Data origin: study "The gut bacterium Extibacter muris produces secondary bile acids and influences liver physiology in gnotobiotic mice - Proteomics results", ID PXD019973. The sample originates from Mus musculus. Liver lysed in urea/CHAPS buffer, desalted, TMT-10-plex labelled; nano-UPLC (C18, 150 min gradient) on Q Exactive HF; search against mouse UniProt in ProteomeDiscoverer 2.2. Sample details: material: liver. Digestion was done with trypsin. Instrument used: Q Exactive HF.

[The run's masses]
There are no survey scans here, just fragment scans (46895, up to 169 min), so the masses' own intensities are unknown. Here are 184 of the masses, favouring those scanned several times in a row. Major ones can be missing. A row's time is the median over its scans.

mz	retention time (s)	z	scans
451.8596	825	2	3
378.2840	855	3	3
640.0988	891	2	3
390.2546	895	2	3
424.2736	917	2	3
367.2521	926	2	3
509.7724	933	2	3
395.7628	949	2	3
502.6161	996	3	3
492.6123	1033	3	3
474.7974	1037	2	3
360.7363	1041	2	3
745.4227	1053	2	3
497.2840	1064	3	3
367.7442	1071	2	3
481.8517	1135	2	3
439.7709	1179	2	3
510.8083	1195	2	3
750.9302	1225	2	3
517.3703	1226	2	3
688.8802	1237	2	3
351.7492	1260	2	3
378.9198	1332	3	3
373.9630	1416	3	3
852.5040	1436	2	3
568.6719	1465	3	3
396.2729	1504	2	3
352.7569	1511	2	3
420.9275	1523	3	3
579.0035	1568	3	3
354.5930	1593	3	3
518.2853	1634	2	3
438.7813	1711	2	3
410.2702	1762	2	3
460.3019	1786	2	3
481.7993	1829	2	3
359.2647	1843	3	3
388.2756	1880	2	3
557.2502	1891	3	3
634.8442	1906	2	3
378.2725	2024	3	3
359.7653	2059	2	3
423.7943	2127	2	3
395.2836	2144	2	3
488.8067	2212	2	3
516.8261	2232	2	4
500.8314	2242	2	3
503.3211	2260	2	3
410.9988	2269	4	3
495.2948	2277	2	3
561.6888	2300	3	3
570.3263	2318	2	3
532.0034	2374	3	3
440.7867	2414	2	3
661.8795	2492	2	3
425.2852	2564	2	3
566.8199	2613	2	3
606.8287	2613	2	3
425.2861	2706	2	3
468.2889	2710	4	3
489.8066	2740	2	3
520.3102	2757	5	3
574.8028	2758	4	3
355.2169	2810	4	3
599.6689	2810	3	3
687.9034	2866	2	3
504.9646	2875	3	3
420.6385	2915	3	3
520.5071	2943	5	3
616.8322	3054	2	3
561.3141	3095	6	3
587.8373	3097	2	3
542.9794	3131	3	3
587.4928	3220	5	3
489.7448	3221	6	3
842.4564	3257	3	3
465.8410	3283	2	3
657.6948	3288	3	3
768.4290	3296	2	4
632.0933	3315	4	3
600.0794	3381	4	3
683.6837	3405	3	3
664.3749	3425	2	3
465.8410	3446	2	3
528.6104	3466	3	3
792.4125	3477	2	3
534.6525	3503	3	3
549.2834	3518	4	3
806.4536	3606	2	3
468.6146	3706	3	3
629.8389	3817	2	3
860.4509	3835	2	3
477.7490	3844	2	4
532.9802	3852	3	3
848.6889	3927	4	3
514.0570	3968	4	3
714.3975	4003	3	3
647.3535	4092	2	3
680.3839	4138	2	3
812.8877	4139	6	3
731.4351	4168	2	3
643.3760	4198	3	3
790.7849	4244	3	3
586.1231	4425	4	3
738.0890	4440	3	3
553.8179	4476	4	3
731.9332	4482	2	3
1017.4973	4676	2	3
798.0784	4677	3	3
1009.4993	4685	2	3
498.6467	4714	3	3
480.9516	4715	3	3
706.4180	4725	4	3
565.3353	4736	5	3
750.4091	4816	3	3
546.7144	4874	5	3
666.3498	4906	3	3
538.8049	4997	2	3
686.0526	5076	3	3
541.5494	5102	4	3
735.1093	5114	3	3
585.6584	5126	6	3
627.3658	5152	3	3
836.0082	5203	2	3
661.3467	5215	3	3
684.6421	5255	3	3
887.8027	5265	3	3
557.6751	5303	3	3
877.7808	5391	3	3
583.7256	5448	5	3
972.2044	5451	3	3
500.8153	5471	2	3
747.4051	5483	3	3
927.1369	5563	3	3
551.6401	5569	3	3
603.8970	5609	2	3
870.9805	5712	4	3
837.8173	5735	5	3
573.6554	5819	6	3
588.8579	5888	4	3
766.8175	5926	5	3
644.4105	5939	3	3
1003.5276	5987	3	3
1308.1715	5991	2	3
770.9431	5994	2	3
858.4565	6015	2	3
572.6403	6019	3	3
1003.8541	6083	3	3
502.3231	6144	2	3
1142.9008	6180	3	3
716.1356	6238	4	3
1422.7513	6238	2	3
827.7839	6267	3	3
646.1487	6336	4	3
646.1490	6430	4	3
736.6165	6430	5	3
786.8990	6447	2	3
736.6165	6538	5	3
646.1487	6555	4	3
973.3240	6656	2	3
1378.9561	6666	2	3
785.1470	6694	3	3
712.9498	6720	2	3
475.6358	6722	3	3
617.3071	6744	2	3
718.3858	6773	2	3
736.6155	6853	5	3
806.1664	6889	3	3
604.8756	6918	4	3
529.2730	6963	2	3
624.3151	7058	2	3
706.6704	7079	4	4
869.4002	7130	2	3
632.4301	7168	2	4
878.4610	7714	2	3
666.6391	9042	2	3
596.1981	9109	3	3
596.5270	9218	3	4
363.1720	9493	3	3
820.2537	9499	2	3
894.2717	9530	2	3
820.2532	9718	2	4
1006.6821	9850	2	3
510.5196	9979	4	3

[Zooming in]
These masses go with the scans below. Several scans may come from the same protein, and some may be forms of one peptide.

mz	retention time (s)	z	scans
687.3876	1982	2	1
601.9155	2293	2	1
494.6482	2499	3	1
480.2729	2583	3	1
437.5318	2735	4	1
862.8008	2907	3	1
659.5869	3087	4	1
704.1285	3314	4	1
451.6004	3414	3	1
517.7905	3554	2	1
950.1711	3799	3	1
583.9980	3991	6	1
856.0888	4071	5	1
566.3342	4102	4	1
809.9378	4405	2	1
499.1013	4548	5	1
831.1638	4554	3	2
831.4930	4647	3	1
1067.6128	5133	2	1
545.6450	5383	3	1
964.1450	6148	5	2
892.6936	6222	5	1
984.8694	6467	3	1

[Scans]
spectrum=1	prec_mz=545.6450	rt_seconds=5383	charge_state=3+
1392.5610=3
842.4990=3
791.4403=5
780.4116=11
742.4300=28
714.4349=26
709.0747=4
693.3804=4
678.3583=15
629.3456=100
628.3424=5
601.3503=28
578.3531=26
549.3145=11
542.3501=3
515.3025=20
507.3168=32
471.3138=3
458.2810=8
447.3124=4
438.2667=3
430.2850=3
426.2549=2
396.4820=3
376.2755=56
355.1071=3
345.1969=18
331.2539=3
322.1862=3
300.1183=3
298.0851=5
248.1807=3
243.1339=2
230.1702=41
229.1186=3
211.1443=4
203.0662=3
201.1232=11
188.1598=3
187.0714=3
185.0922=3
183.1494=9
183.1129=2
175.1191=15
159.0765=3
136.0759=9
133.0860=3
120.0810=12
ID: [TMT6plex]-DIGNIISDAMK[TMT6plex]
P(correct): 99%
Fragment assignments: 376.28 = y1 +K[TMT6plex]; 507.32 = y2 +M; 578.35 = y3 +A; 693.38 = y4 +D; 780.41 = y5 +S; 345.20 = b1 +[TMT6plex]-D; 458.28 = b2 +I; 515.30 = b3 +G; 629.35 = b4 +N; 742.43 = b5 +I; 430.29 = a2; 601.35 = a4; 714.43 = a5; 159.08 = internal DA-CO; 183.11 = internal IS-H2O; 187.07 = internal DA; 201.12 = internal IS; 203.07 = internal SD; 230.17 = tag ion

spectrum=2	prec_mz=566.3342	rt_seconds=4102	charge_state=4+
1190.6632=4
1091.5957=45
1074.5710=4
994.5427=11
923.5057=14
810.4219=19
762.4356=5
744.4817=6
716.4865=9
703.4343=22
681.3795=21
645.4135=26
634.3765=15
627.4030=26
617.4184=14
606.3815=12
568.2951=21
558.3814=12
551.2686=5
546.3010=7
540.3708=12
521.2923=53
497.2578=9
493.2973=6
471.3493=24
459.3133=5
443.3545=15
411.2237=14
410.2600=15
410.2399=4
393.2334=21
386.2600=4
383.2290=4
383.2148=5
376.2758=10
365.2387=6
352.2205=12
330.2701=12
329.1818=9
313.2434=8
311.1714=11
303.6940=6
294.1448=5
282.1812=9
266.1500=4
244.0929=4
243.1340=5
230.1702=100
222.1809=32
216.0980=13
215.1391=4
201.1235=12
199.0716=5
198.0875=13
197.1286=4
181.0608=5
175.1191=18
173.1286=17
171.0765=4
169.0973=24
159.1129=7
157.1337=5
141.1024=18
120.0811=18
ID: K[TMT6plex]ISSVQSIVPALEIANAHR
P(correct): 98%
Fragment assignments: 175.12 = y1 +R; 383.21 = y3 +AH; 497.26 = y4 +N; 568.30 = y5 +A; 681.38 = y6 +I; 810.42 = y7 +E; 923.51 = y8 +L; 994.54 = y9 +A; 1091.60 = y10 +P; 546.30 = y10++; 1190.66 = y11 +V; 471.35 = b2 +K[TMT6plex]I; 558.38 = b3 +S; 645.41 = b4 +S; 744.48 = b5 +V; 551.27 = y5-NH3; 1074.57 = y10-NH3; 540.37 = b3-H2O; 627.40 = b4-H2O; 330.27 = a1; 443.35 = a2; 617.42 = a4; 716.49 = a5; 282.18 = internal PAL; 311.17 = internal QSI-H2O; 329.18 = internal QSI; 411.22 = internal PALE; 230.17 = tag ion

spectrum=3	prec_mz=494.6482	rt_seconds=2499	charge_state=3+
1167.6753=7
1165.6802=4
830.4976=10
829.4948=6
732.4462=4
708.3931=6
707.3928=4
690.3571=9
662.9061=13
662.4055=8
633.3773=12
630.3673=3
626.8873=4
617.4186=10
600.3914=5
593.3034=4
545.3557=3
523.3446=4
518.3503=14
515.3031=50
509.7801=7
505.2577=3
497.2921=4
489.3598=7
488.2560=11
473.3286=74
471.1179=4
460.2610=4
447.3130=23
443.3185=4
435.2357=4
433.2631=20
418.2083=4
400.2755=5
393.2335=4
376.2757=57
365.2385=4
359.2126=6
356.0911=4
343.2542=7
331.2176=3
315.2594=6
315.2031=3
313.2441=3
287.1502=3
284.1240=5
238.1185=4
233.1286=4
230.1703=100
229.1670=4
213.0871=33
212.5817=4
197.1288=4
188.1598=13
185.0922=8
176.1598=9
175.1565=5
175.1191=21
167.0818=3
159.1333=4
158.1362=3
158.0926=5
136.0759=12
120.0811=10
ID: [TMT6plex]-YK[TMT6plex]N[Deamidated]IGAK[TMT6plex]
P(correct): 99%
Fragment assignments: 376.28 = y1 +K[TMT6plex]; 447.31 = y2 +A; 617.42 = y4 +IG; 732.45 = y5 +N[Deamidated]; 545.36 = y6++ +K[TMT6plex]; 393.23 = b1 +[TMT6plex]-Y; 433.26 = b3++ +K[TMT6plex]N[Deamidated]; 600.39 = y4-NH3; 365.24 = a1; 136.08 = imm Y; 230.17 = tag ion

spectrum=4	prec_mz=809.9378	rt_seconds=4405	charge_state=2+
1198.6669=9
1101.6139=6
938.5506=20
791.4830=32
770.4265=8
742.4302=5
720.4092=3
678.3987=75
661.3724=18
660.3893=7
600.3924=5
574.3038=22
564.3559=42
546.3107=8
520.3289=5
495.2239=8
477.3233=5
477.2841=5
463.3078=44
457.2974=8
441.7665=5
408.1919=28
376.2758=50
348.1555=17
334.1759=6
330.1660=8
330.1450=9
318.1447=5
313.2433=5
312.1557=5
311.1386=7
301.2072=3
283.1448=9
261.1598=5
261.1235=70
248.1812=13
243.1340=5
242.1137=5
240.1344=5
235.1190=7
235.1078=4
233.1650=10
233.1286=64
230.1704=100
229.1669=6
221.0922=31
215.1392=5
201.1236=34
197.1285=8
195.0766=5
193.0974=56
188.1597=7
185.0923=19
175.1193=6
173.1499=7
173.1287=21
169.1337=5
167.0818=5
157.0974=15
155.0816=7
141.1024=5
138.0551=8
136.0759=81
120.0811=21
ID: GYISPYFINTSK[TMT6plex]
P(correct): 99%
Fragment assignments: 376.28 = y1 +K[TMT6plex]; 463.31 = y2 +S; 564.36 = y3 +T; 678.40 = y4 +N; 791.48 = y5 +I; 938.55 = y6 +F; 1101.61 = y7 +Y; 1198.67 = y8 +P; 221.09 = b2 +GY; 334.18 = b3 +I; 660.39 = y4-H2O; 661.37 = y4-NH3; 193.10 = a2; 157.10 = internal SP-CO; 167.08 = internal SP-H2O; 173.13 = internal IS-CO; 185.09 = internal SP; 201.12 = internal IS; 233.13 = internal PY-CO; 233.17 = internal FI-CO; 261.12 = internal PY; 261.16 = internal FI; 283.14 = internal YF-CO; 311.14 = internal YF; 330.15 = internal SPY-H2O; 348.16 = internal SPY; 408.19 = internal PYF; 495.22 = internal SPYF; 120.08 = imm F; 136.08 = imm Y; 230.17 = tag ion

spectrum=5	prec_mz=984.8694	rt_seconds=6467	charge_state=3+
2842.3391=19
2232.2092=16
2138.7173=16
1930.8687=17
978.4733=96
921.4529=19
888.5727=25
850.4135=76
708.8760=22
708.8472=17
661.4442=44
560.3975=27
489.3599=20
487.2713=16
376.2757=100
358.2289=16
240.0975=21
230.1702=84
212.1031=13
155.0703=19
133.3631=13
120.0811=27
ID: no reliable match

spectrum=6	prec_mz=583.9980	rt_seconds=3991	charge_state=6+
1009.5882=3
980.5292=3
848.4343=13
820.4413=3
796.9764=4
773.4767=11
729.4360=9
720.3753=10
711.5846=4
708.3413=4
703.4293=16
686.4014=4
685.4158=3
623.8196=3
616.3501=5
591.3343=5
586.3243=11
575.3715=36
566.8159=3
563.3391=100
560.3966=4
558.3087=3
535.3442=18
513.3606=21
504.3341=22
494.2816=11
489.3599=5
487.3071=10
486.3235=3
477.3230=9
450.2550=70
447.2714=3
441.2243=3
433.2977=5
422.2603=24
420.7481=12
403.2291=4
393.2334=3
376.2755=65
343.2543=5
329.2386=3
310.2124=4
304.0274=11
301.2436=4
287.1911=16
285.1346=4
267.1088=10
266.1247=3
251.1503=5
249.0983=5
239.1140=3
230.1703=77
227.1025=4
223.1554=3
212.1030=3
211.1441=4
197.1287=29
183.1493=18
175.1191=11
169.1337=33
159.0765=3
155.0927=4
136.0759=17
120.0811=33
ID: [TMT6plex]-GYIPIPVIHEQNITRPAAQPSFHQAQK[TMT6plex]
P(correct): 90%
Fragment assignments: 376.28 = y1 +K[TMT6plex]; 504.33 = y2 +Q; 575.37 = y3 +A; 703.43 = y4 +Q; 420.75 = y5++ +H; 494.28 = y6++ +F; 586.32 = y8++ +PS; 287.19 = b1 +[TMT6plex]-G; 450.26 = b2 +Y; 563.34 = b3 +I; 773.48 = b5 +PI; 486.32 = y2-H2O; 487.31 = y2-NH3; 685.42 = y4-H2O; 686.40 = y4-NH3; 422.26 = a2; 535.34 = a3; 169.13 = internal PV-CO; 183.15 = internal IP-CO; 197.13 = internal PV; 211.14 = internal IP; 223.16 = internal IH-CO; 239.11 = internal HE-CO; 249.10 = internal HE-H2O; 251.15 = internal IH; 266.12 = internal HQ; 267.11 = internal HE; 285.13 = internal FH; 310.21 = internal IPV; 447.27 = internal PVIH; 120.08 = imm F; 136.08 = imm Y; 230.17 = tag ion

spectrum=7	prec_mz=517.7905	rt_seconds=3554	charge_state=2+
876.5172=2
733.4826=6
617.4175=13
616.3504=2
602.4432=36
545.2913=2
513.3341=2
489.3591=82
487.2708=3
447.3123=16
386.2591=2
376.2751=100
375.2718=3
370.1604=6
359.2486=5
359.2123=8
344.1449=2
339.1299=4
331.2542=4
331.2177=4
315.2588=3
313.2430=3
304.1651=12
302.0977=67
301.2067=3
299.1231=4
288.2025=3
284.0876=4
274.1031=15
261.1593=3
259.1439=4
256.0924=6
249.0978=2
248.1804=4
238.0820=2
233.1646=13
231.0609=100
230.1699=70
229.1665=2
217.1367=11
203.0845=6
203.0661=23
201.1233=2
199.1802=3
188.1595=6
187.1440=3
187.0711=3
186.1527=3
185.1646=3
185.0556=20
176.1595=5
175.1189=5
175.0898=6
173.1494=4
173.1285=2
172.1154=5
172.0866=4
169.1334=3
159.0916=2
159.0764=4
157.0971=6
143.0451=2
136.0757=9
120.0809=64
ID: DDAMLLK[TMT6plex]
P(correct): 95%
Fragment assignments: 376.28 = y1 +K[TMT6plex]; 489.36 = y2 +L; 602.44 = y3 +L; 733.48 = y4 +M; 231.06 = b2 +DD; 302.10 = b3 +A; 359.25 = y1-NH3; 284.09 = b3-H2O; 203.07 = a2; 274.10 = a3; 159.08 = internal DA-CO; 175.09 = internal AM-CO; 187.07 = internal DA; 203.08 = internal AM; 230.17 = tag ion

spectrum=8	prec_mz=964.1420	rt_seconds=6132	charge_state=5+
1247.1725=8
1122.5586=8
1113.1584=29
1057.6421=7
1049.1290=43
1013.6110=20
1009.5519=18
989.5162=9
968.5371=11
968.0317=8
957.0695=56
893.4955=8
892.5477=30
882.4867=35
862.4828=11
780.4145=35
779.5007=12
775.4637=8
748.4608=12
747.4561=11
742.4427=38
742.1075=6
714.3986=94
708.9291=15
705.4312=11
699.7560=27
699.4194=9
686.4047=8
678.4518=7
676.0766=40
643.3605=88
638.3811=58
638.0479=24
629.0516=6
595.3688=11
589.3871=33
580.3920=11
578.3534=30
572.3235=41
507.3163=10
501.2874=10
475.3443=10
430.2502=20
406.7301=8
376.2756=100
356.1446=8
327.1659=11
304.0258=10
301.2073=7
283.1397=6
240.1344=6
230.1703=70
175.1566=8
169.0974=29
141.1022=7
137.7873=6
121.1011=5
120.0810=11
Against scan 1, the neutral mass is about 3181.76 Da heavier. Shared peaks include scan 1's y1, y2, y3 and y5.
ID: [TMT6plex]-K[TMT6plex]QSK[TMT6plex]PVTTPEEIAQVATISAN[Deamidated]GDK[TMT6plex]DIGNIISDAMK[TMT6plex]
P(correct): 80%
Lower-ranked matches: [TMT6plex]-K[TMT6plex]QSK[TMT6plex]PVTTPEEIAQVATISANGDK[TMT6plex]DIGN[Deamidated]IISDAMK[TMT6plex] (confidence 5%)
Fragment assignments, assuming the first: 376.28 = y1 +K[TMT6plex]; 507.32 = y2 +M; 578.35 = y3 +A; 780.41 = y5 +SD; 893.50 = y6 +I; 968.03 = y14++; 1247.17 = y20++; 580.39 = b4++; 678.45 = b6++ +PV; 779.50 = b8++ +TT; 892.55 = b10++ +PE; 595.37 = b10+++; 957.07 = b11++ +E; 638.38 = b11+++; 1013.61 = b12++ +I; 676.08 = b12+++; 1049.13 = b13++ +A; 699.76 = b13+++; 1113.16 = b14++ +Q; 742.44 = b14+++; 775.46 = b15+++ +V; 356.14 = internal PEE; 230.17 = tag ion; 968.54 = y14++ isotope

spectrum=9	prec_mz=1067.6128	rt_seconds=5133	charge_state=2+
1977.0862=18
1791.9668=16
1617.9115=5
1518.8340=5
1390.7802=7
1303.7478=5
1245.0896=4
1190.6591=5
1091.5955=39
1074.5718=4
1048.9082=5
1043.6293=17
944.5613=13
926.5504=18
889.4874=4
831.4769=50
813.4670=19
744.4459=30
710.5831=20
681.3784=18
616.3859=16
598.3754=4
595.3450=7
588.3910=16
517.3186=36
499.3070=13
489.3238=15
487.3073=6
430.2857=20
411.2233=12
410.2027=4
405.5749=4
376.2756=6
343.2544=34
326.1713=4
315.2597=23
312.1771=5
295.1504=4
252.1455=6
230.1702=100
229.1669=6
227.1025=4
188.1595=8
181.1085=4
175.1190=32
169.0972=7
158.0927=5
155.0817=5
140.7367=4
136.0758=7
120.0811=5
Relative to scan 2, this peptide measures about 128.10 Da lighter. The peaks in common include scan 2's y1, y6, y10 and y11. Shifted by that mass: scan 2's b2 to 343.25 (b1 here), b3 to 430.29 (b2 here), b4 to 517.32 (b3 here), b5 to 616.39 (b4 here).
ID: [TMT6plex]-ISSVQSIVPALEIANAHR
P(correct): 99%
Fragment assignments: 175.12 = y1 +R; 312.18 = y2 +H; 681.38 = y6; 1091.60 = y10; 1190.66 = y11 +V; 1303.75 = y12 +I; 1390.78 = y13 +S; 1518.83 = y14 +Q; 1617.91 = y15 +V; 1791.97 = y17 +SS; 343.25 = b1 +[TMT6plex]-I; 430.29 = b2 +S; 517.32 = b3 +S; 616.39 = b4 +V; 744.45 = b5 +Q; 831.48 = b6 +S; 944.56 = b7 +I; 1043.63 = b8 +V; 158.09 = y1-NH3; 295.15 = y2-NH3; 1074.57 = y10-NH3; 499.31 = b3-H2O; 598.38 = b4-H2O; 813.47 = b6-H2O; 926.55 = b7-H2O; 315.26 = a1; 489.32 = a3; 588.39 = a4; 169.10 = internal PA; 411.22 = internal PALE; 595.35 = internal PALEIA; 230.17 = tag ion

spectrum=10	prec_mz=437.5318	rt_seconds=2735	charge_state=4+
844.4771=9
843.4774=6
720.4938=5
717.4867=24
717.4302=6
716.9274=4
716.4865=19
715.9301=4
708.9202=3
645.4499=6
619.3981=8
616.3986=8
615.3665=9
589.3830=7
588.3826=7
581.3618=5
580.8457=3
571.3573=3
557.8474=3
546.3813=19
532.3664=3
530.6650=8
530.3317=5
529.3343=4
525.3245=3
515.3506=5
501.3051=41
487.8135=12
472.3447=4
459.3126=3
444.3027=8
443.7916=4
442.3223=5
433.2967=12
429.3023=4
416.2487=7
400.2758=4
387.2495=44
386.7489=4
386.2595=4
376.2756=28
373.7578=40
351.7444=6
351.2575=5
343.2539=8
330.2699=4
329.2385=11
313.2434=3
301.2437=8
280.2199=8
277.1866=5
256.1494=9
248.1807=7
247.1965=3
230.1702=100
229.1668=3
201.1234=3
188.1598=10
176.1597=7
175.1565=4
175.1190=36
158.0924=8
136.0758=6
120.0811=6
ID: [TMT6plex]-K[TMT6plex]ADIDLTK[TMT6plex]R
P(correct): 99%
Fragment assignments: 175.12 = y1 +R; 373.76 = y4++ +LTK[TMT6plex]; 487.81 = y6++ +ID; 580.85 = y8++ +AD; 387.25 = b3++ +[TMT6plex]-K[TMT6plex]AD; 443.79 = b4++ +I; 501.31 = b5++ +D; 557.85 = b6++ +L; 158.09 = y1-NH3; 515.35 = y2-NH3; 616.40 = y3-NH3; 230.17 = tag ion

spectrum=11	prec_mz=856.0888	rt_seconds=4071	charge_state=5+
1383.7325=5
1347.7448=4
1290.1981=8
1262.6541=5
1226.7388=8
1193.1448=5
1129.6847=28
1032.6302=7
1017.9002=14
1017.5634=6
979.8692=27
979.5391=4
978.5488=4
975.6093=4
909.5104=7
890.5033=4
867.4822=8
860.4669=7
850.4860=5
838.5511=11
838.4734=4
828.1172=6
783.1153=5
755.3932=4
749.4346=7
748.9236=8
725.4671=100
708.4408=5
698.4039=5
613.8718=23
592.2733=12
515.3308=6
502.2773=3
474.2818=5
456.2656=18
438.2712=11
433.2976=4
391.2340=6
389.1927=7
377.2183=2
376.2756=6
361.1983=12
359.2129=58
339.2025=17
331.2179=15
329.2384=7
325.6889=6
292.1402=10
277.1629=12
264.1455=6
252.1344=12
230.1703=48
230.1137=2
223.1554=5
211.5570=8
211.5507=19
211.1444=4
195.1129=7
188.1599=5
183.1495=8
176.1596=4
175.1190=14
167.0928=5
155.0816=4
ID: [TMT6plex]-EPPPVTQPENK[TMT6plex]PESK[TMT6plex]PGPAGPDLPPGHIPIQVIR
P(correct): 90%
Fragment assignments: 175.12 = y1 +R; 515.33 = y4 +QVI; 725.47 = y6 +PI; 838.55 = y7 +I; 975.61 = y8 +H; 1032.63 = y9 +G; 1129.68 = y10 +P; 1226.74 = y11 +P; 613.87 = y11++; 359.21 = b1 +[TMT6plex]-E; 456.27 = b2 +P; 749.43 = b5 +PPV; 850.49 = b6 +T; 978.55 = b7 +Q; 838.47 = b11++; 979.87 = b22+++; 1017.56 = b23+++ +L; 708.44 = y6-NH3; 331.22 = a1; 155.08 = internal PG; 183.15 = internal LP-CO; 195.11 = internal PP; 211.14 = internal LP; 230.11 = internal TQ; 252.13 = internal PGP; 292.14 = internal PGH; 339.20 = internal PIQ; 389.19 = internal PPGH; 391.23 = internal PPPV; 438.27 = internal PIQV; 502.28 = internal PPGHI; 698.40 = internal PENK[TMT6plex]; 230.17 = tag ion; 1017.90 = b23+++ isotope

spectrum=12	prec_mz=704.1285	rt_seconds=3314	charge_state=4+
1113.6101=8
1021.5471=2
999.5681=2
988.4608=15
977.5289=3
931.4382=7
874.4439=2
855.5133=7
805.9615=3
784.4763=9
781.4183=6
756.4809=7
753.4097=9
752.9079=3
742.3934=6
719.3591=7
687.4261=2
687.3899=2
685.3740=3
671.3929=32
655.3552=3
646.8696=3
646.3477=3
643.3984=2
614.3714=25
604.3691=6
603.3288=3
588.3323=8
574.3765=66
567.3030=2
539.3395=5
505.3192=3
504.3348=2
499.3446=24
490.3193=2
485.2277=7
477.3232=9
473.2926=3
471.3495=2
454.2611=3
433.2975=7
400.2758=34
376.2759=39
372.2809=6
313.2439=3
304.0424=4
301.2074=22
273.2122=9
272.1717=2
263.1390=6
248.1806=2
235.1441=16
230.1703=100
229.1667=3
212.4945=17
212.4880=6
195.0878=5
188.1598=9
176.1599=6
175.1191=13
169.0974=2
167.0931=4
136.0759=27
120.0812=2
ID: [TMT6plex]-AVVN[Deamidated]GLASGNHGPDK[TMT6plex]DMDPTK[TMT6plex] at M+2
P(correct): 85%
Fragment assignments: 376.28 = y1 +K[TMT6plex]; 477.32 = y2 +T; 574.38 = y3 +P; 646.87 = y7++; 752.91 = y9++ +PD; 781.42 = y10++ +G; 301.21 = b1 +[TMT6plex]-A; 400.28 = b2 +V; 499.34 = b3 +V; 614.37 = b4 +N[Deamidated]; 671.39 = b5 +G; 784.48 = b6 +L; 855.51 = b7 +A; 999.57 = b9 +SG; 1113.61 = b10 +N; 273.21 = a1; 372.28 = a2; 471.35 = a3; 643.40 = a5; 756.48 = a6; 167.09 = internal HG-CO; 195.09 = internal HG; 473.29 = internal DK[TMT6plex]; 685.37 = internal PDK[TMT6plex]D; 719.36 = internal DK[TMT6plex]DM; 931.44 = internal PDK[TMT6plex]DMD; 230.17 = tag ion; 753.41 = y9++ isotope

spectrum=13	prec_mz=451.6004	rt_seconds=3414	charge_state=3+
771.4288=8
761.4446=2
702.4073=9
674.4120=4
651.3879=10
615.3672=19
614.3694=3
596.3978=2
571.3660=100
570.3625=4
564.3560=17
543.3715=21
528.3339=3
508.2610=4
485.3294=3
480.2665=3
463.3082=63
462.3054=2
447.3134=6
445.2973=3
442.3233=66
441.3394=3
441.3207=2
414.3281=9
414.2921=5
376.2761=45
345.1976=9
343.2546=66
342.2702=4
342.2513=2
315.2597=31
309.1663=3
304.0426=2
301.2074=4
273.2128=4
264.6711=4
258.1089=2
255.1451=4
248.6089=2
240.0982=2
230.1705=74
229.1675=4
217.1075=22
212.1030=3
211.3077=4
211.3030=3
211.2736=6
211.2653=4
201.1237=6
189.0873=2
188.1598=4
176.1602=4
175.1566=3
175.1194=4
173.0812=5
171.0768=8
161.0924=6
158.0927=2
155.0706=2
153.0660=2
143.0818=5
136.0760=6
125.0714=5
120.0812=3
ID: [TMT6plex]-IVEMSTSK[TMT6plex]
P(correct): 99%
Fragment assignments: 376.28 = y1 +K[TMT6plex]; 463.31 = y2 +S; 564.36 = y3 +T; 651.39 = y4 +S; 343.25 = b1 +[TMT6plex]-I; 442.32 = b2 +V; 571.37 = b3 +E; 702.41 = b4 +M; 445.30 = y2-H2O; 771.43 = b5-H2O; 315.26 = a1; 414.33 = a2; 543.37 = a3; 674.41 = a4; 161.09 = internal ST-CO; 171.08 = internal ST-H2O; 189.09 = internal ST; 230.17 = tag ion

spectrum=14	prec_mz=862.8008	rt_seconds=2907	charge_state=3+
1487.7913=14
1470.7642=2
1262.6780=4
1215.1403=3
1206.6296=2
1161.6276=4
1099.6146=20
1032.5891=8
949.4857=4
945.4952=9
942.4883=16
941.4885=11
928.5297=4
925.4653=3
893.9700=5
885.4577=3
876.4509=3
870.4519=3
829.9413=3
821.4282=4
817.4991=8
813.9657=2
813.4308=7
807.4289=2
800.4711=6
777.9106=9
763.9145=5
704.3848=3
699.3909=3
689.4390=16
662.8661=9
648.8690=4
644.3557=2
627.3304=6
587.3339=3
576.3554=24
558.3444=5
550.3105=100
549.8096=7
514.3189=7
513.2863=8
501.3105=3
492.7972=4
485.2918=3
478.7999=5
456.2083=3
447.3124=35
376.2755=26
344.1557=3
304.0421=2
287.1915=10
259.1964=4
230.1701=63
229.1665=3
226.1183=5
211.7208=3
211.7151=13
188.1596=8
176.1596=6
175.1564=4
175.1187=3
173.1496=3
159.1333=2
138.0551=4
ID: [TMT6plex]-GPENK[TMT6plex]DPQTESQQLEAK[TMT6plex]
P(correct): 99%
Fragment assignments: 376.28 = y1 +K[TMT6plex]; 447.31 = y2 +A; 576.36 = y3 +E; 689.44 = y4 +L; 817.50 = y5 +Q; 1032.59 = y7 +SQ; 1161.63 = y8 +E; 1262.68 = y9 +T; 1487.79 = y11 +PQ; 287.19 = b1 +[TMT6plex]-G; 513.29 = b3 +PE; 627.33 = b4 +N; 492.80 = b5++ +K[TMT6plex]; 1099.61 = b6 +D; 550.31 = b6++; 662.87 = b8++ +PQ; 777.91 = b10++ +TE; 821.43 = b11++ +S; 885.46 = b12++ +Q; 949.49 = b13++ +Q; 558.34 = y3-H2O; 800.47 = y5-NH3; 928.53 = y6-NH3; 1470.76 = y11-NH3; 704.38 = b9-H2O++; 876.45 = b12-H2O++; 259.20 = a1; 485.29 = a3; 226.12 = internal PQ; 344.16 = internal SQQ; 456.21 = internal PQTE; 587.33 = internal NK[TMT6plex]D; 813.43 = internal PENK[TMT6plex]D; 230.17 = tag ion

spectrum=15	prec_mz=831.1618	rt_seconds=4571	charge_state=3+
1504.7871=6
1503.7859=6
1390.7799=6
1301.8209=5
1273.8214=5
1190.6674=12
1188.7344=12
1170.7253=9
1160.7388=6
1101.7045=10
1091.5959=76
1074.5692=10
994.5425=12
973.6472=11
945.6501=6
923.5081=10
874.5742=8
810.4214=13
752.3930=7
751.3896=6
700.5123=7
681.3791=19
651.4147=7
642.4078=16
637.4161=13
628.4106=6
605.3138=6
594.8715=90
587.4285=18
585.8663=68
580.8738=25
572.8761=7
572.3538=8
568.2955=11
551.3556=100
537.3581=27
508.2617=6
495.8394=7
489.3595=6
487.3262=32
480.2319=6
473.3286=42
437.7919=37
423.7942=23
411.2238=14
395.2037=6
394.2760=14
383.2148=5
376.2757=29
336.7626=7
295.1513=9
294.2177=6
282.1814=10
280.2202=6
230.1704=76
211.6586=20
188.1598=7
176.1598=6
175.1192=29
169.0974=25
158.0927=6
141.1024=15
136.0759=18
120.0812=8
Relative to scan 2, this peptide measures about 229.16 Da heavier. Shared peaks include scan 2's y3, y5, y6, y7, y8, y9, y10 and y11. Shifted by that mass: scan 2's b2 to 700.51, b4 to 874.57, b5 to 973.65.
ID: [TMT6plex]-K[TMT6plex]ISSVQSIVPALEIANAHR
P(correct): 99%
Fragment assignments: 175.12 = y1 +R; 383.21 = y3 +AH; 568.30 = y5 +AN; 681.38 = y6 +I; 810.42 = y7 +E; 923.51 = y8 +L; 994.54 = y9 +A; 1091.60 = y10 +P; 1190.67 = y11 +V; 1390.78 = y13 +SI; 587.43 = b1 +[TMT6plex]-K[TMT6plex]; 294.22 = b1++; 700.51 = b2 +I; 394.28 = b3++ +S; 874.57 = b4 +S; 437.79 = b4++; 973.65 = b5 +V; 487.33 = b5++; 1101.70 = b6 +Q; 551.36 = b6++; 1188.73 = b7 +S; 594.87 = b7++; 1301.82 = b8 +I; 651.41 = b8++; 158.09 = y1-NH3; 295.15 = y2-NH3; 480.23 = y4-NH3; 1074.57 = y10-NH3; 1170.73 = b7-H2O; 585.87 = b7-H2O++; 642.41 = b8-H2O++; 945.65 = a5; 1160.74 = a7; 1273.82 = a8; 141.10 = internal PA-CO; 169.10 = internal PA; 282.18 = internal PAL; 411.22 = internal PALE; 230.17 = tag ion

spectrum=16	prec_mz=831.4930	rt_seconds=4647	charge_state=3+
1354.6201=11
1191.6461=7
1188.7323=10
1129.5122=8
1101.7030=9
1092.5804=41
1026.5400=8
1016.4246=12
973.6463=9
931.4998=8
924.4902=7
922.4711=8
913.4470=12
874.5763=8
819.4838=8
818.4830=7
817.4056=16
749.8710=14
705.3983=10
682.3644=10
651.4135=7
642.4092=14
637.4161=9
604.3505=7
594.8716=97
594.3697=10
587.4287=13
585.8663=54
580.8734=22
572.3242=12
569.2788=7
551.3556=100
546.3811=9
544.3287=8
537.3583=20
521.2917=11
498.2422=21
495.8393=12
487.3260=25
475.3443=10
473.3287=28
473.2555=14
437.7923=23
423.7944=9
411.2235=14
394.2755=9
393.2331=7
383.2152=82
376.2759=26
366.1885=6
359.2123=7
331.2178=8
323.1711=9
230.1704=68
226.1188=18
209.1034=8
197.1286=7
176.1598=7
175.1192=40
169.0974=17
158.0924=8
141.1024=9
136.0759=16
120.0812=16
Against scan 15, the neutral mass is about 0.99 Da heavier. The peaks in common include scan 15's b5++, b6, b6++, b7, b7++, b8++, y1 and y3. Moved by the same mass: scan 15's y5 to 569.28, y6 to 682.36, y8 to 924.49, y10 to 1092.58, y11 to 1191.65.
ID: [TMT6plex]-K[TMT6plex]ISSVQSIVPALEIAN[Deamidated]AHR
P(correct): 99%
Fragment assignments: 175.12 = y1 +R; 383.22 = y3 +AH; 498.24 = y4 +N[Deamidated]; 569.28 = y5 +A; 682.36 = y6 +I; 924.49 = y8 +LE; 1092.58 = y10 +PA; 1191.65 = y11 +V; 587.43 = b1 +[TMT6plex]-K[TMT6plex]; 394.28 = b3++ +IS; 874.58 = b4 +S; 437.79 = b4++; 973.65 = b5 +V; 487.33 = b5++; 1101.70 = b6 +Q; 551.36 = b6++; 1188.73 = b7 +S; 594.87 = b7++; 651.41 = b8++ +I; 158.09 = y1-NH3; 366.19 = y3-NH3; 585.87 = b7-H2O++; 642.41 = b8-H2O++; 141.10 = internal PA-CO; 169.10 = internal PA; 197.13 = internal VP; 209.10 = internal AH; 411.22 = internal PALE; 230.17 = tag ion

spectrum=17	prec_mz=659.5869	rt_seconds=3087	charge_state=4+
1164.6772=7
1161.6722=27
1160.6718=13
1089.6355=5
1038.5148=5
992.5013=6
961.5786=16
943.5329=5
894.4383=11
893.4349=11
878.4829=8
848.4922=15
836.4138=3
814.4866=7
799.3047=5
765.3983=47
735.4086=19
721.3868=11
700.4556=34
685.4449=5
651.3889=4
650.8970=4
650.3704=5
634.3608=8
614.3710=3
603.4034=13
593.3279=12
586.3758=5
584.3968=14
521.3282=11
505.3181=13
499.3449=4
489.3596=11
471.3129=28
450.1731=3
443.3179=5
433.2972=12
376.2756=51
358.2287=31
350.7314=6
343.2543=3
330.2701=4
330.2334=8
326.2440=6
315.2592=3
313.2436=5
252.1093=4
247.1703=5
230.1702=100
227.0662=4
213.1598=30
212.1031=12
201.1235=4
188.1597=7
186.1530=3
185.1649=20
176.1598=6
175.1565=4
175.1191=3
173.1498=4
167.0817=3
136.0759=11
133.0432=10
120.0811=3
ID: K[TMT6plex]YEDIC[Carbamidomethyl]PSTHNM[Oxidation]DVPNIK[TMT6plex]
P(correct): 75%
Lower-ranked matches: K[TMT6plex]YEDIC[Carbamidomethyl]P[Oxidation]STHNMDVPNIK[TMT6plex] (confidence 15%); [TMT6plex]-KYEDIC[Carbamidomethyl]PSTHNM[Oxidation]DVPNIK[TMT6plex] (confidence 5%)
Fragment assignments, assuming the first: 376.28 = y1 +K[TMT6plex]; 489.36 = y2 +I; 603.40 = y3 +N; 700.46 = y4 +P; 350.73 = y4++; 521.33 = b2 +K[TMT6plex]Y; 650.37 = b3 +E; 765.40 = b4 +D; 878.48 = b5 +I; 1038.51 = b6 +C[Carbamidomethyl]; 586.38 = y3-NH3; 330.27 = a1; 133.04 = imm C(cam); 136.08 = imm Y; 230.17 = tag ion

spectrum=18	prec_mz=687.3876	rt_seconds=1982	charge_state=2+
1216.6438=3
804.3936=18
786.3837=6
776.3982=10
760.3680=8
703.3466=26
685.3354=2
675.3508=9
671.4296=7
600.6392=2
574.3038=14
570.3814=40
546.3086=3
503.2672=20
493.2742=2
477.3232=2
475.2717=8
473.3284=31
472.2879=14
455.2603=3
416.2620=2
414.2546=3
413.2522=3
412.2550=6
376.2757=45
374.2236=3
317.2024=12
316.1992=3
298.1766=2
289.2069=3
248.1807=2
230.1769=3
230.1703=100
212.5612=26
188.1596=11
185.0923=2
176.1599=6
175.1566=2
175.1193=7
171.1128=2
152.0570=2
ID: [TMT6plex]-SGEAETPPK[TMT6plex]
P(correct): 99%
Fragment assignments: 376.28 = y1 +K[TMT6plex]; 473.33 = y2 +P; 570.38 = y3 +P; 671.43 = y4 +T; 317.20 = b1 +[TMT6plex]-S; 374.22 = b2 +G; 503.27 = b3 +E; 574.30 = b4 +A; 703.35 = b5 +E; 804.39 = b6 +T; 685.34 = b5-H2O; 786.38 = b6-H2O; 289.21 = a1; 475.27 = a3; 546.31 = a4; 675.35 = a5; 776.40 = a6; 230.17 = tag ion

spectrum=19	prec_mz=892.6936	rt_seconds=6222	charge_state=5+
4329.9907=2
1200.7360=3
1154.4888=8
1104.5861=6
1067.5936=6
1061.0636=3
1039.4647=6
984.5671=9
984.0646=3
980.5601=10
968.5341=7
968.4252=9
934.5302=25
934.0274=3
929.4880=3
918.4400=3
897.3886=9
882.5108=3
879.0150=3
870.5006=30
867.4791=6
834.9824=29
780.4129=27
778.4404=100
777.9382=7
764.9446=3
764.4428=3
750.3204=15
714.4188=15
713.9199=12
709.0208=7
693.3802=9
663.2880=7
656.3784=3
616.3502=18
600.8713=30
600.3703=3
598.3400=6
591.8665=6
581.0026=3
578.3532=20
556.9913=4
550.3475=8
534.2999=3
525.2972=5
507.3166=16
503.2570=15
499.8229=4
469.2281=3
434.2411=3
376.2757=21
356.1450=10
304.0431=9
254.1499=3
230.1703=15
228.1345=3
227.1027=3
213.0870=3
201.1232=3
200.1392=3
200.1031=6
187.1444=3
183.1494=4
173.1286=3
Against scan 1, the neutral mass is about 2824.52 Da heavier. Recurring here: scan 1's y1, y2, y3, y4 and y5.
ID: [TMT6plex]-QSK[TMT6plex]PVTTPEEIAQVATISANGDK[TMT6plex]DIGN[Deamidated]IISDAMK[TMT6plex]
P(correct): 65%
Lower-ranked matches: [TMT6plex]-QSK[TMT6plex]PVTTPEEIAQVATISAN[Deamidated]GDK[TMT6plex]DIGNIISDAMK[TMT6plex] (confidence 25%)
Fragment assignments, assuming the first: 376.28 = y1 +K[TMT6plex]; 507.32 = y2 +M; 578.35 = y3 +A; 693.38 = y4 +D; 780.41 = y5 +S; 882.51 = y12++; 968.53 = y14++ +GD; 1061.06 = y16++ +AN; 1104.59 = y17++ +S; 499.82 = b5++; 550.35 = b6++ +T; 1200.74 = b7 +T; 600.87 = b7++; 713.92 = b9++ +PE; 778.44 = b10++ +E; 834.98 = b11++ +I; 870.50 = b12++ +A; 934.53 = b13++ +Q; 984.06 = b14++ +V; 591.87 = b7-H2O++; 173.13 = internal VT-CO; 200.10 = internal AQ; 200.14 = internal QV-CO; 201.12 = internal VT; 227.10 = internal PE; 228.13 = internal QV; 356.15 = internal PEE; 469.23 = internal PEEI; 230.17 = tag ion; 714.42 = b9++ isotope

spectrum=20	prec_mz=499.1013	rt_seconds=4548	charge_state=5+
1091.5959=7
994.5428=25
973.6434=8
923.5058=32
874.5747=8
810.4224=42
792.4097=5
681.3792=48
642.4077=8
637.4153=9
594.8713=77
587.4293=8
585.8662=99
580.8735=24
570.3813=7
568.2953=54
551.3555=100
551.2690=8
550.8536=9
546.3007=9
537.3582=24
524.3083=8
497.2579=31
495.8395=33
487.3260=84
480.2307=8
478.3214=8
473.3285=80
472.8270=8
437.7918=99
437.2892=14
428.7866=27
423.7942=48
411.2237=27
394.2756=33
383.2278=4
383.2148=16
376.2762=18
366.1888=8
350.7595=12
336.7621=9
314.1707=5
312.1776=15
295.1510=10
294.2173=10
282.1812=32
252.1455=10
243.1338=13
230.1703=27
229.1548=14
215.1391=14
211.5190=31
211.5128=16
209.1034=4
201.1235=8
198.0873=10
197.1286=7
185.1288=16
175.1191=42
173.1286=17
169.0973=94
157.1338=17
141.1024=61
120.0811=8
Same neutral mass as scan 15, at another charge and at about the same time. The peaks in common include that scan's y1, y3, y5, y6, y7, y8, y9 and y10.
ID: [TMT6plex]-K[TMT6plex]ISSVQSIVPALEIANAHR
P(correct): 99%
Fragment assignments: 175.12 = y1 +R; 312.18 = y2 +H; 383.21 = y3 +A; 497.26 = y4 +N; 568.30 = y5 +A; 681.38 = y6 +I; 810.42 = y7 +E; 923.51 = y8 +L; 994.54 = y9 +A; 1091.60 = y10 +P; 546.30 = y10++; 587.43 = b1 +[TMT6plex]-K[TMT6plex]; 294.22 = b1++; 350.76 = b2++ +I; 394.28 = b3++ +S; 874.57 = b4 +S; 437.79 = b4++; 973.64 = b5 +V; 487.33 = b5++; 551.36 = b6++ +Q; 594.87 = b7++ +S; 295.15 = y2-NH3; 366.19 = y3-NH3; 480.23 = y4-NH3; 551.27 = y5-NH3; 792.41 = y7-H2O; 428.79 = b4-H2O++; 478.32 = b5-H2O++; 585.87 = b7-H2O++; 642.41 = b8-H2O++; 141.10 = internal PA-CO; 157.13 = internal AL-CO; 169.10 = internal PA; 173.13 = internal IS-CO; 185.13 = internal AL; 197.13 = internal VP; 201.12 = internal IS; 209.10 = internal AH; 215.14 = internal LE-CO; 243.13 = internal LE; 282.18 = internal PAL; 314.17 = internal ALE; 411.22 = internal PALE; 524.31 = internal PALEI; 230.17 = tag ion

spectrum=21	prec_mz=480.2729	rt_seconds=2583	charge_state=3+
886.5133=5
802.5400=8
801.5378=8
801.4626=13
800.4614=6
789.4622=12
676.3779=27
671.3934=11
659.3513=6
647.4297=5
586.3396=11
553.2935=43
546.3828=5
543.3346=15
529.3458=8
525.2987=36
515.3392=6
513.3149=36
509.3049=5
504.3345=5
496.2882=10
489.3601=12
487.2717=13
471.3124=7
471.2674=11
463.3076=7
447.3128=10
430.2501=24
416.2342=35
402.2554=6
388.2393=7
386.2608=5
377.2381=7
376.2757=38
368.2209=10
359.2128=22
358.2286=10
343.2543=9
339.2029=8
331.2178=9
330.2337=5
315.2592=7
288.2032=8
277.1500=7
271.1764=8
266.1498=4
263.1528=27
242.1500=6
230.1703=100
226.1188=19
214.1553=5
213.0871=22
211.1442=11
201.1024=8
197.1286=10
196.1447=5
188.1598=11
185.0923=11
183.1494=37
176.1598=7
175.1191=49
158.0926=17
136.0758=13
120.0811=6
ID: [TMT6plex]-EGHPIYPQLR
P(correct): 99%
Fragment assignments: 175.12 = y1 +R; 288.20 = y2 +L; 513.31 = y4 +PQ; 676.38 = y5 +Y; 789.46 = y6 +I; 886.51 = y7 +P; 359.21 = b1 +[TMT6plex]-E; 416.23 = b2 +G; 553.29 = b3 +H; 277.15 = b3++; 158.09 = y1-NH3; 271.18 = y2-NH3; 496.29 = y4-NH3; 659.35 = y5-NH3; 331.22 = a1; 388.24 = a2; 525.30 = a3; 339.20 = internal PQL; 136.08 = imm Y; 230.17 = tag ion

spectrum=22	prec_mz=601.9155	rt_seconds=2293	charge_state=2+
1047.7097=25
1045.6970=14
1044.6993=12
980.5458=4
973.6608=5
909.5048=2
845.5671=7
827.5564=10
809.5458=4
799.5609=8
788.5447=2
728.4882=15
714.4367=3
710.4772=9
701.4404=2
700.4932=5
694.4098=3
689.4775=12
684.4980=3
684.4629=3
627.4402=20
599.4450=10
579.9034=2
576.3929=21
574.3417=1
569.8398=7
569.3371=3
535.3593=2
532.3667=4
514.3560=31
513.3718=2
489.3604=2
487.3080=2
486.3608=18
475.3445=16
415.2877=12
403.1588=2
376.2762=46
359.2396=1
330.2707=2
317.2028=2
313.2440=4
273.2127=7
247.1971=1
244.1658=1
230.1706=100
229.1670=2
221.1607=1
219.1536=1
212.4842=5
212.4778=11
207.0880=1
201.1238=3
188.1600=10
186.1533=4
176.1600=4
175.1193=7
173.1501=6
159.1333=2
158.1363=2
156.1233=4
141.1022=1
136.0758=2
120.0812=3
ID: K[TMT6plex]GVITVK[TMT6plex]
P(correct): 55%
Lower-ranked matches: [TMT6plex]-KGVITVK[TMT6plex] (confidence 35%)
Fragment assignments, assuming the first: 376.28 = y1 +K[TMT6plex]; 475.34 = y2 +V; 576.39 = y3 +T; 689.48 = y4 +I; 788.54 = y5 +V; 845.57 = y6 +G; 415.29 = b2 +K[TMT6plex]G; 514.36 = b3 +V; 627.44 = b4 +I; 728.49 = b5 +T; 827.56 = b6 +V; 710.48 = b5-H2O; 809.55 = b6-H2O; 330.27 = a1; 486.36 = a3; 599.45 = a4; 700.49 = a5; 799.56 = a6; 201.12 = internal TV; 230.17 = tag ion

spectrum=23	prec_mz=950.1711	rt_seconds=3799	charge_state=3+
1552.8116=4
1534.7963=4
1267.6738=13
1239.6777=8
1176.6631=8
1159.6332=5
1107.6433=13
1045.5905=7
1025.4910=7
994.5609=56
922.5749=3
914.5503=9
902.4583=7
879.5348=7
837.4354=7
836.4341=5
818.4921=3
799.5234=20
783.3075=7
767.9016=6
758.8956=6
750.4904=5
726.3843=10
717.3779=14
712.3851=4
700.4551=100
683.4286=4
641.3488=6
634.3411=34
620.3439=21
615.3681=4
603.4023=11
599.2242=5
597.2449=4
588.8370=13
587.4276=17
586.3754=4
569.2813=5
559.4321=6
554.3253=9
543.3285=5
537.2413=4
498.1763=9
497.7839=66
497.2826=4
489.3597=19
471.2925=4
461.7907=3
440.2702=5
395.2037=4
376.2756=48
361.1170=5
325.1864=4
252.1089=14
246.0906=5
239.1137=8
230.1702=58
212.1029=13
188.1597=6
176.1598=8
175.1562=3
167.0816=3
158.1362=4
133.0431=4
ID: [TMT6plex]-K[TMT6plex]YEDIC[Carbamidomethyl]PSTHNMDVPNIK[TMT6plex]
P(correct): 99%
Fragment assignments: 376.28 = y1 +K[TMT6plex]; 489.36 = y2 +I; 603.40 = y3 +N; 700.46 = y4 +P; 799.52 = y5 +V; 914.55 = y6 +D; 1045.59 = y7 +M; 1159.63 = y8 +N; 587.43 = b1 +[TMT6plex]-K[TMT6plex]; 750.49 = b2 +Y; 879.53 = b3 +E; 440.27 = b3++; 994.56 = b4 +D; 497.78 = b4++; 1107.64 = b5 +I; 554.33 = b5++; 1267.67 = b6 +C[Carbamidomethyl]; 634.34 = b6++; 726.38 = b8++ +PS; 1552.81 = b9 +T; 902.46 = b11++ +HN; 1025.49 = b13++ +MD; 586.38 = y3-NH3; 683.43 = y4-NH3; 717.38 = b8-H2O++; 1534.80 = b9-H2O; 767.90 = b9-H2O++; 836.43 = b10-H2O++; 559.43 = a1; 1239.68 = a6; 212.10 = internal PN; 239.11 = internal TH; 246.09 = internal NM; 252.11 = internal HN; 325.19 = internal PNI; 361.12 = internal NMD; 498.18 = internal HNMD; 537.24 = internal PSTHN; 133.04 = imm C(cam); 230.17 = tag ion

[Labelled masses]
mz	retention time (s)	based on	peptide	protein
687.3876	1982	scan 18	[TMT6plex]-SGEAETPPK[TMT6plex]	Bag3
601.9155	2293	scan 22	K[TMT6plex]GVITVK[TMT6plex] (site uncertain)	Hspd1
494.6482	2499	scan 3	[TMT6plex]-YK[TMT6plex]N[Deamidated]IGAK[TMT6plex]	Hspd1
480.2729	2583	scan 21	[TMT6plex]-EGHPIYPQLR	Bag3
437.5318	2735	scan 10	[TMT6plex]-K[TMT6plex]ADIDLTK[TMT6plex]R	Rps18
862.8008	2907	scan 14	[TMT6plex]-GPENK[TMT6plex]DPQTESQQLEAK[TMT6plex]	Bag3
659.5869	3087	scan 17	K[TMT6plex]YEDIC[Carbamidomethyl]PSTHNM[Oxidation]DVPNIK[TMT6plex] (site uncertain)	Eif5a (or a close relative)
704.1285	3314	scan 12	[TMT6plex]-AVVN[Deamidated]GLASGNHGPDK[TMT6plex]DMDPTK[TMT6plex] at M+2	Sorbs1
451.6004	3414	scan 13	[TMT6plex]-IVEMSTSK[TMT6plex]	Eif5a (or a close relative)
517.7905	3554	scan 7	DDAMLLK[TMT6plex]	Hspd1 (or a close relative)
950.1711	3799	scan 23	[TMT6plex]-K[TMT6plex]YEDIC[Carbamidomethyl]PSTHNMDVPNIK[TMT6plex]	Eif5a (or a close relative)
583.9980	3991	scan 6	[TMT6plex]-GYIPIPVIHEQNITRPAAQPSFHQAQK[TMT6plex]	Bag3
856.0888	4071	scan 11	[TMT6plex]-EPPPVTQPENK[TMT6plex]PESK[TMT6plex]PGPAGPDLPPGHIPIQVIR	Bag3
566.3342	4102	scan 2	K[TMT6plex]ISSVQSIVPALEIANAHR	Hspd1
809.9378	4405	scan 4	GYISPYFINTSK[TMT6plex]	Hspd1
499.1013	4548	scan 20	[TMT6plex]-K[TMT6plex]ISSVQSIVPALEIANAHR	Hspd1
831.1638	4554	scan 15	[TMT6plex]-K[TMT6plex]ISSVQSIVPALEIANAHR	Hspd1
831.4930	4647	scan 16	[TMT6plex]-K[TMT6plex]ISSVQSIVPALEIAN[Deamidated]AHR	Hspd1
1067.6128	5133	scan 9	[TMT6plex]-ISSVQSIVPALEIANAHR	Hspd1
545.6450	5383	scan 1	[TMT6plex]-DIGNIISDAMK[TMT6plex]	Hspd1
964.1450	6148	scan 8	[TMT6plex]-K[TMT6plex]QSK[TMT6plex]PVTTPEEIAQVATISAN[Deamidated]GDK[TMT6plex]DIGNIISDAMK[TMT6plex] (site uncertain)	Hspd1
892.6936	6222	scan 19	[TMT6plex]-QSK[TMT6plex]PVTTPEEIAQVATISANGDK[TMT6plex]DIGN[Deamidated]IISDAMK[TMT6plex] (site uncertain)	Hspd1
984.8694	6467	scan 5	not assigned	-

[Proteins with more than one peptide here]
- Scans 1, 2, 3, 4, 7, 8, 9, 15, 16, 19, 20 and 22: 9 peptides of 60 kDa heat shock protein, mitochondrial (Hspd1, P63038). These scans cover residues 90-96, 157-191, 196-202, 222-233, 250-268 and 353-359 of its 573 residues. 1 of the peptides could also come from a close relative.
- Scans 6, 11, 14, 18 and 21: 5 peptides of BAG family molecular chaperone regulator 3 (Bag3, Q9JLV1). These scans cover residues 83-92, 210-236, 315-348, 415-423 and 541-557 of its 577 residues.
- Scans 13, 17 and 23: 2 peptides of Eukaryotic translation initiation factor 5A-1 (Eif5a, P63242). These scans cover residues 40-47 and 68-85 of its 154 residues. Each could also come from a close relative.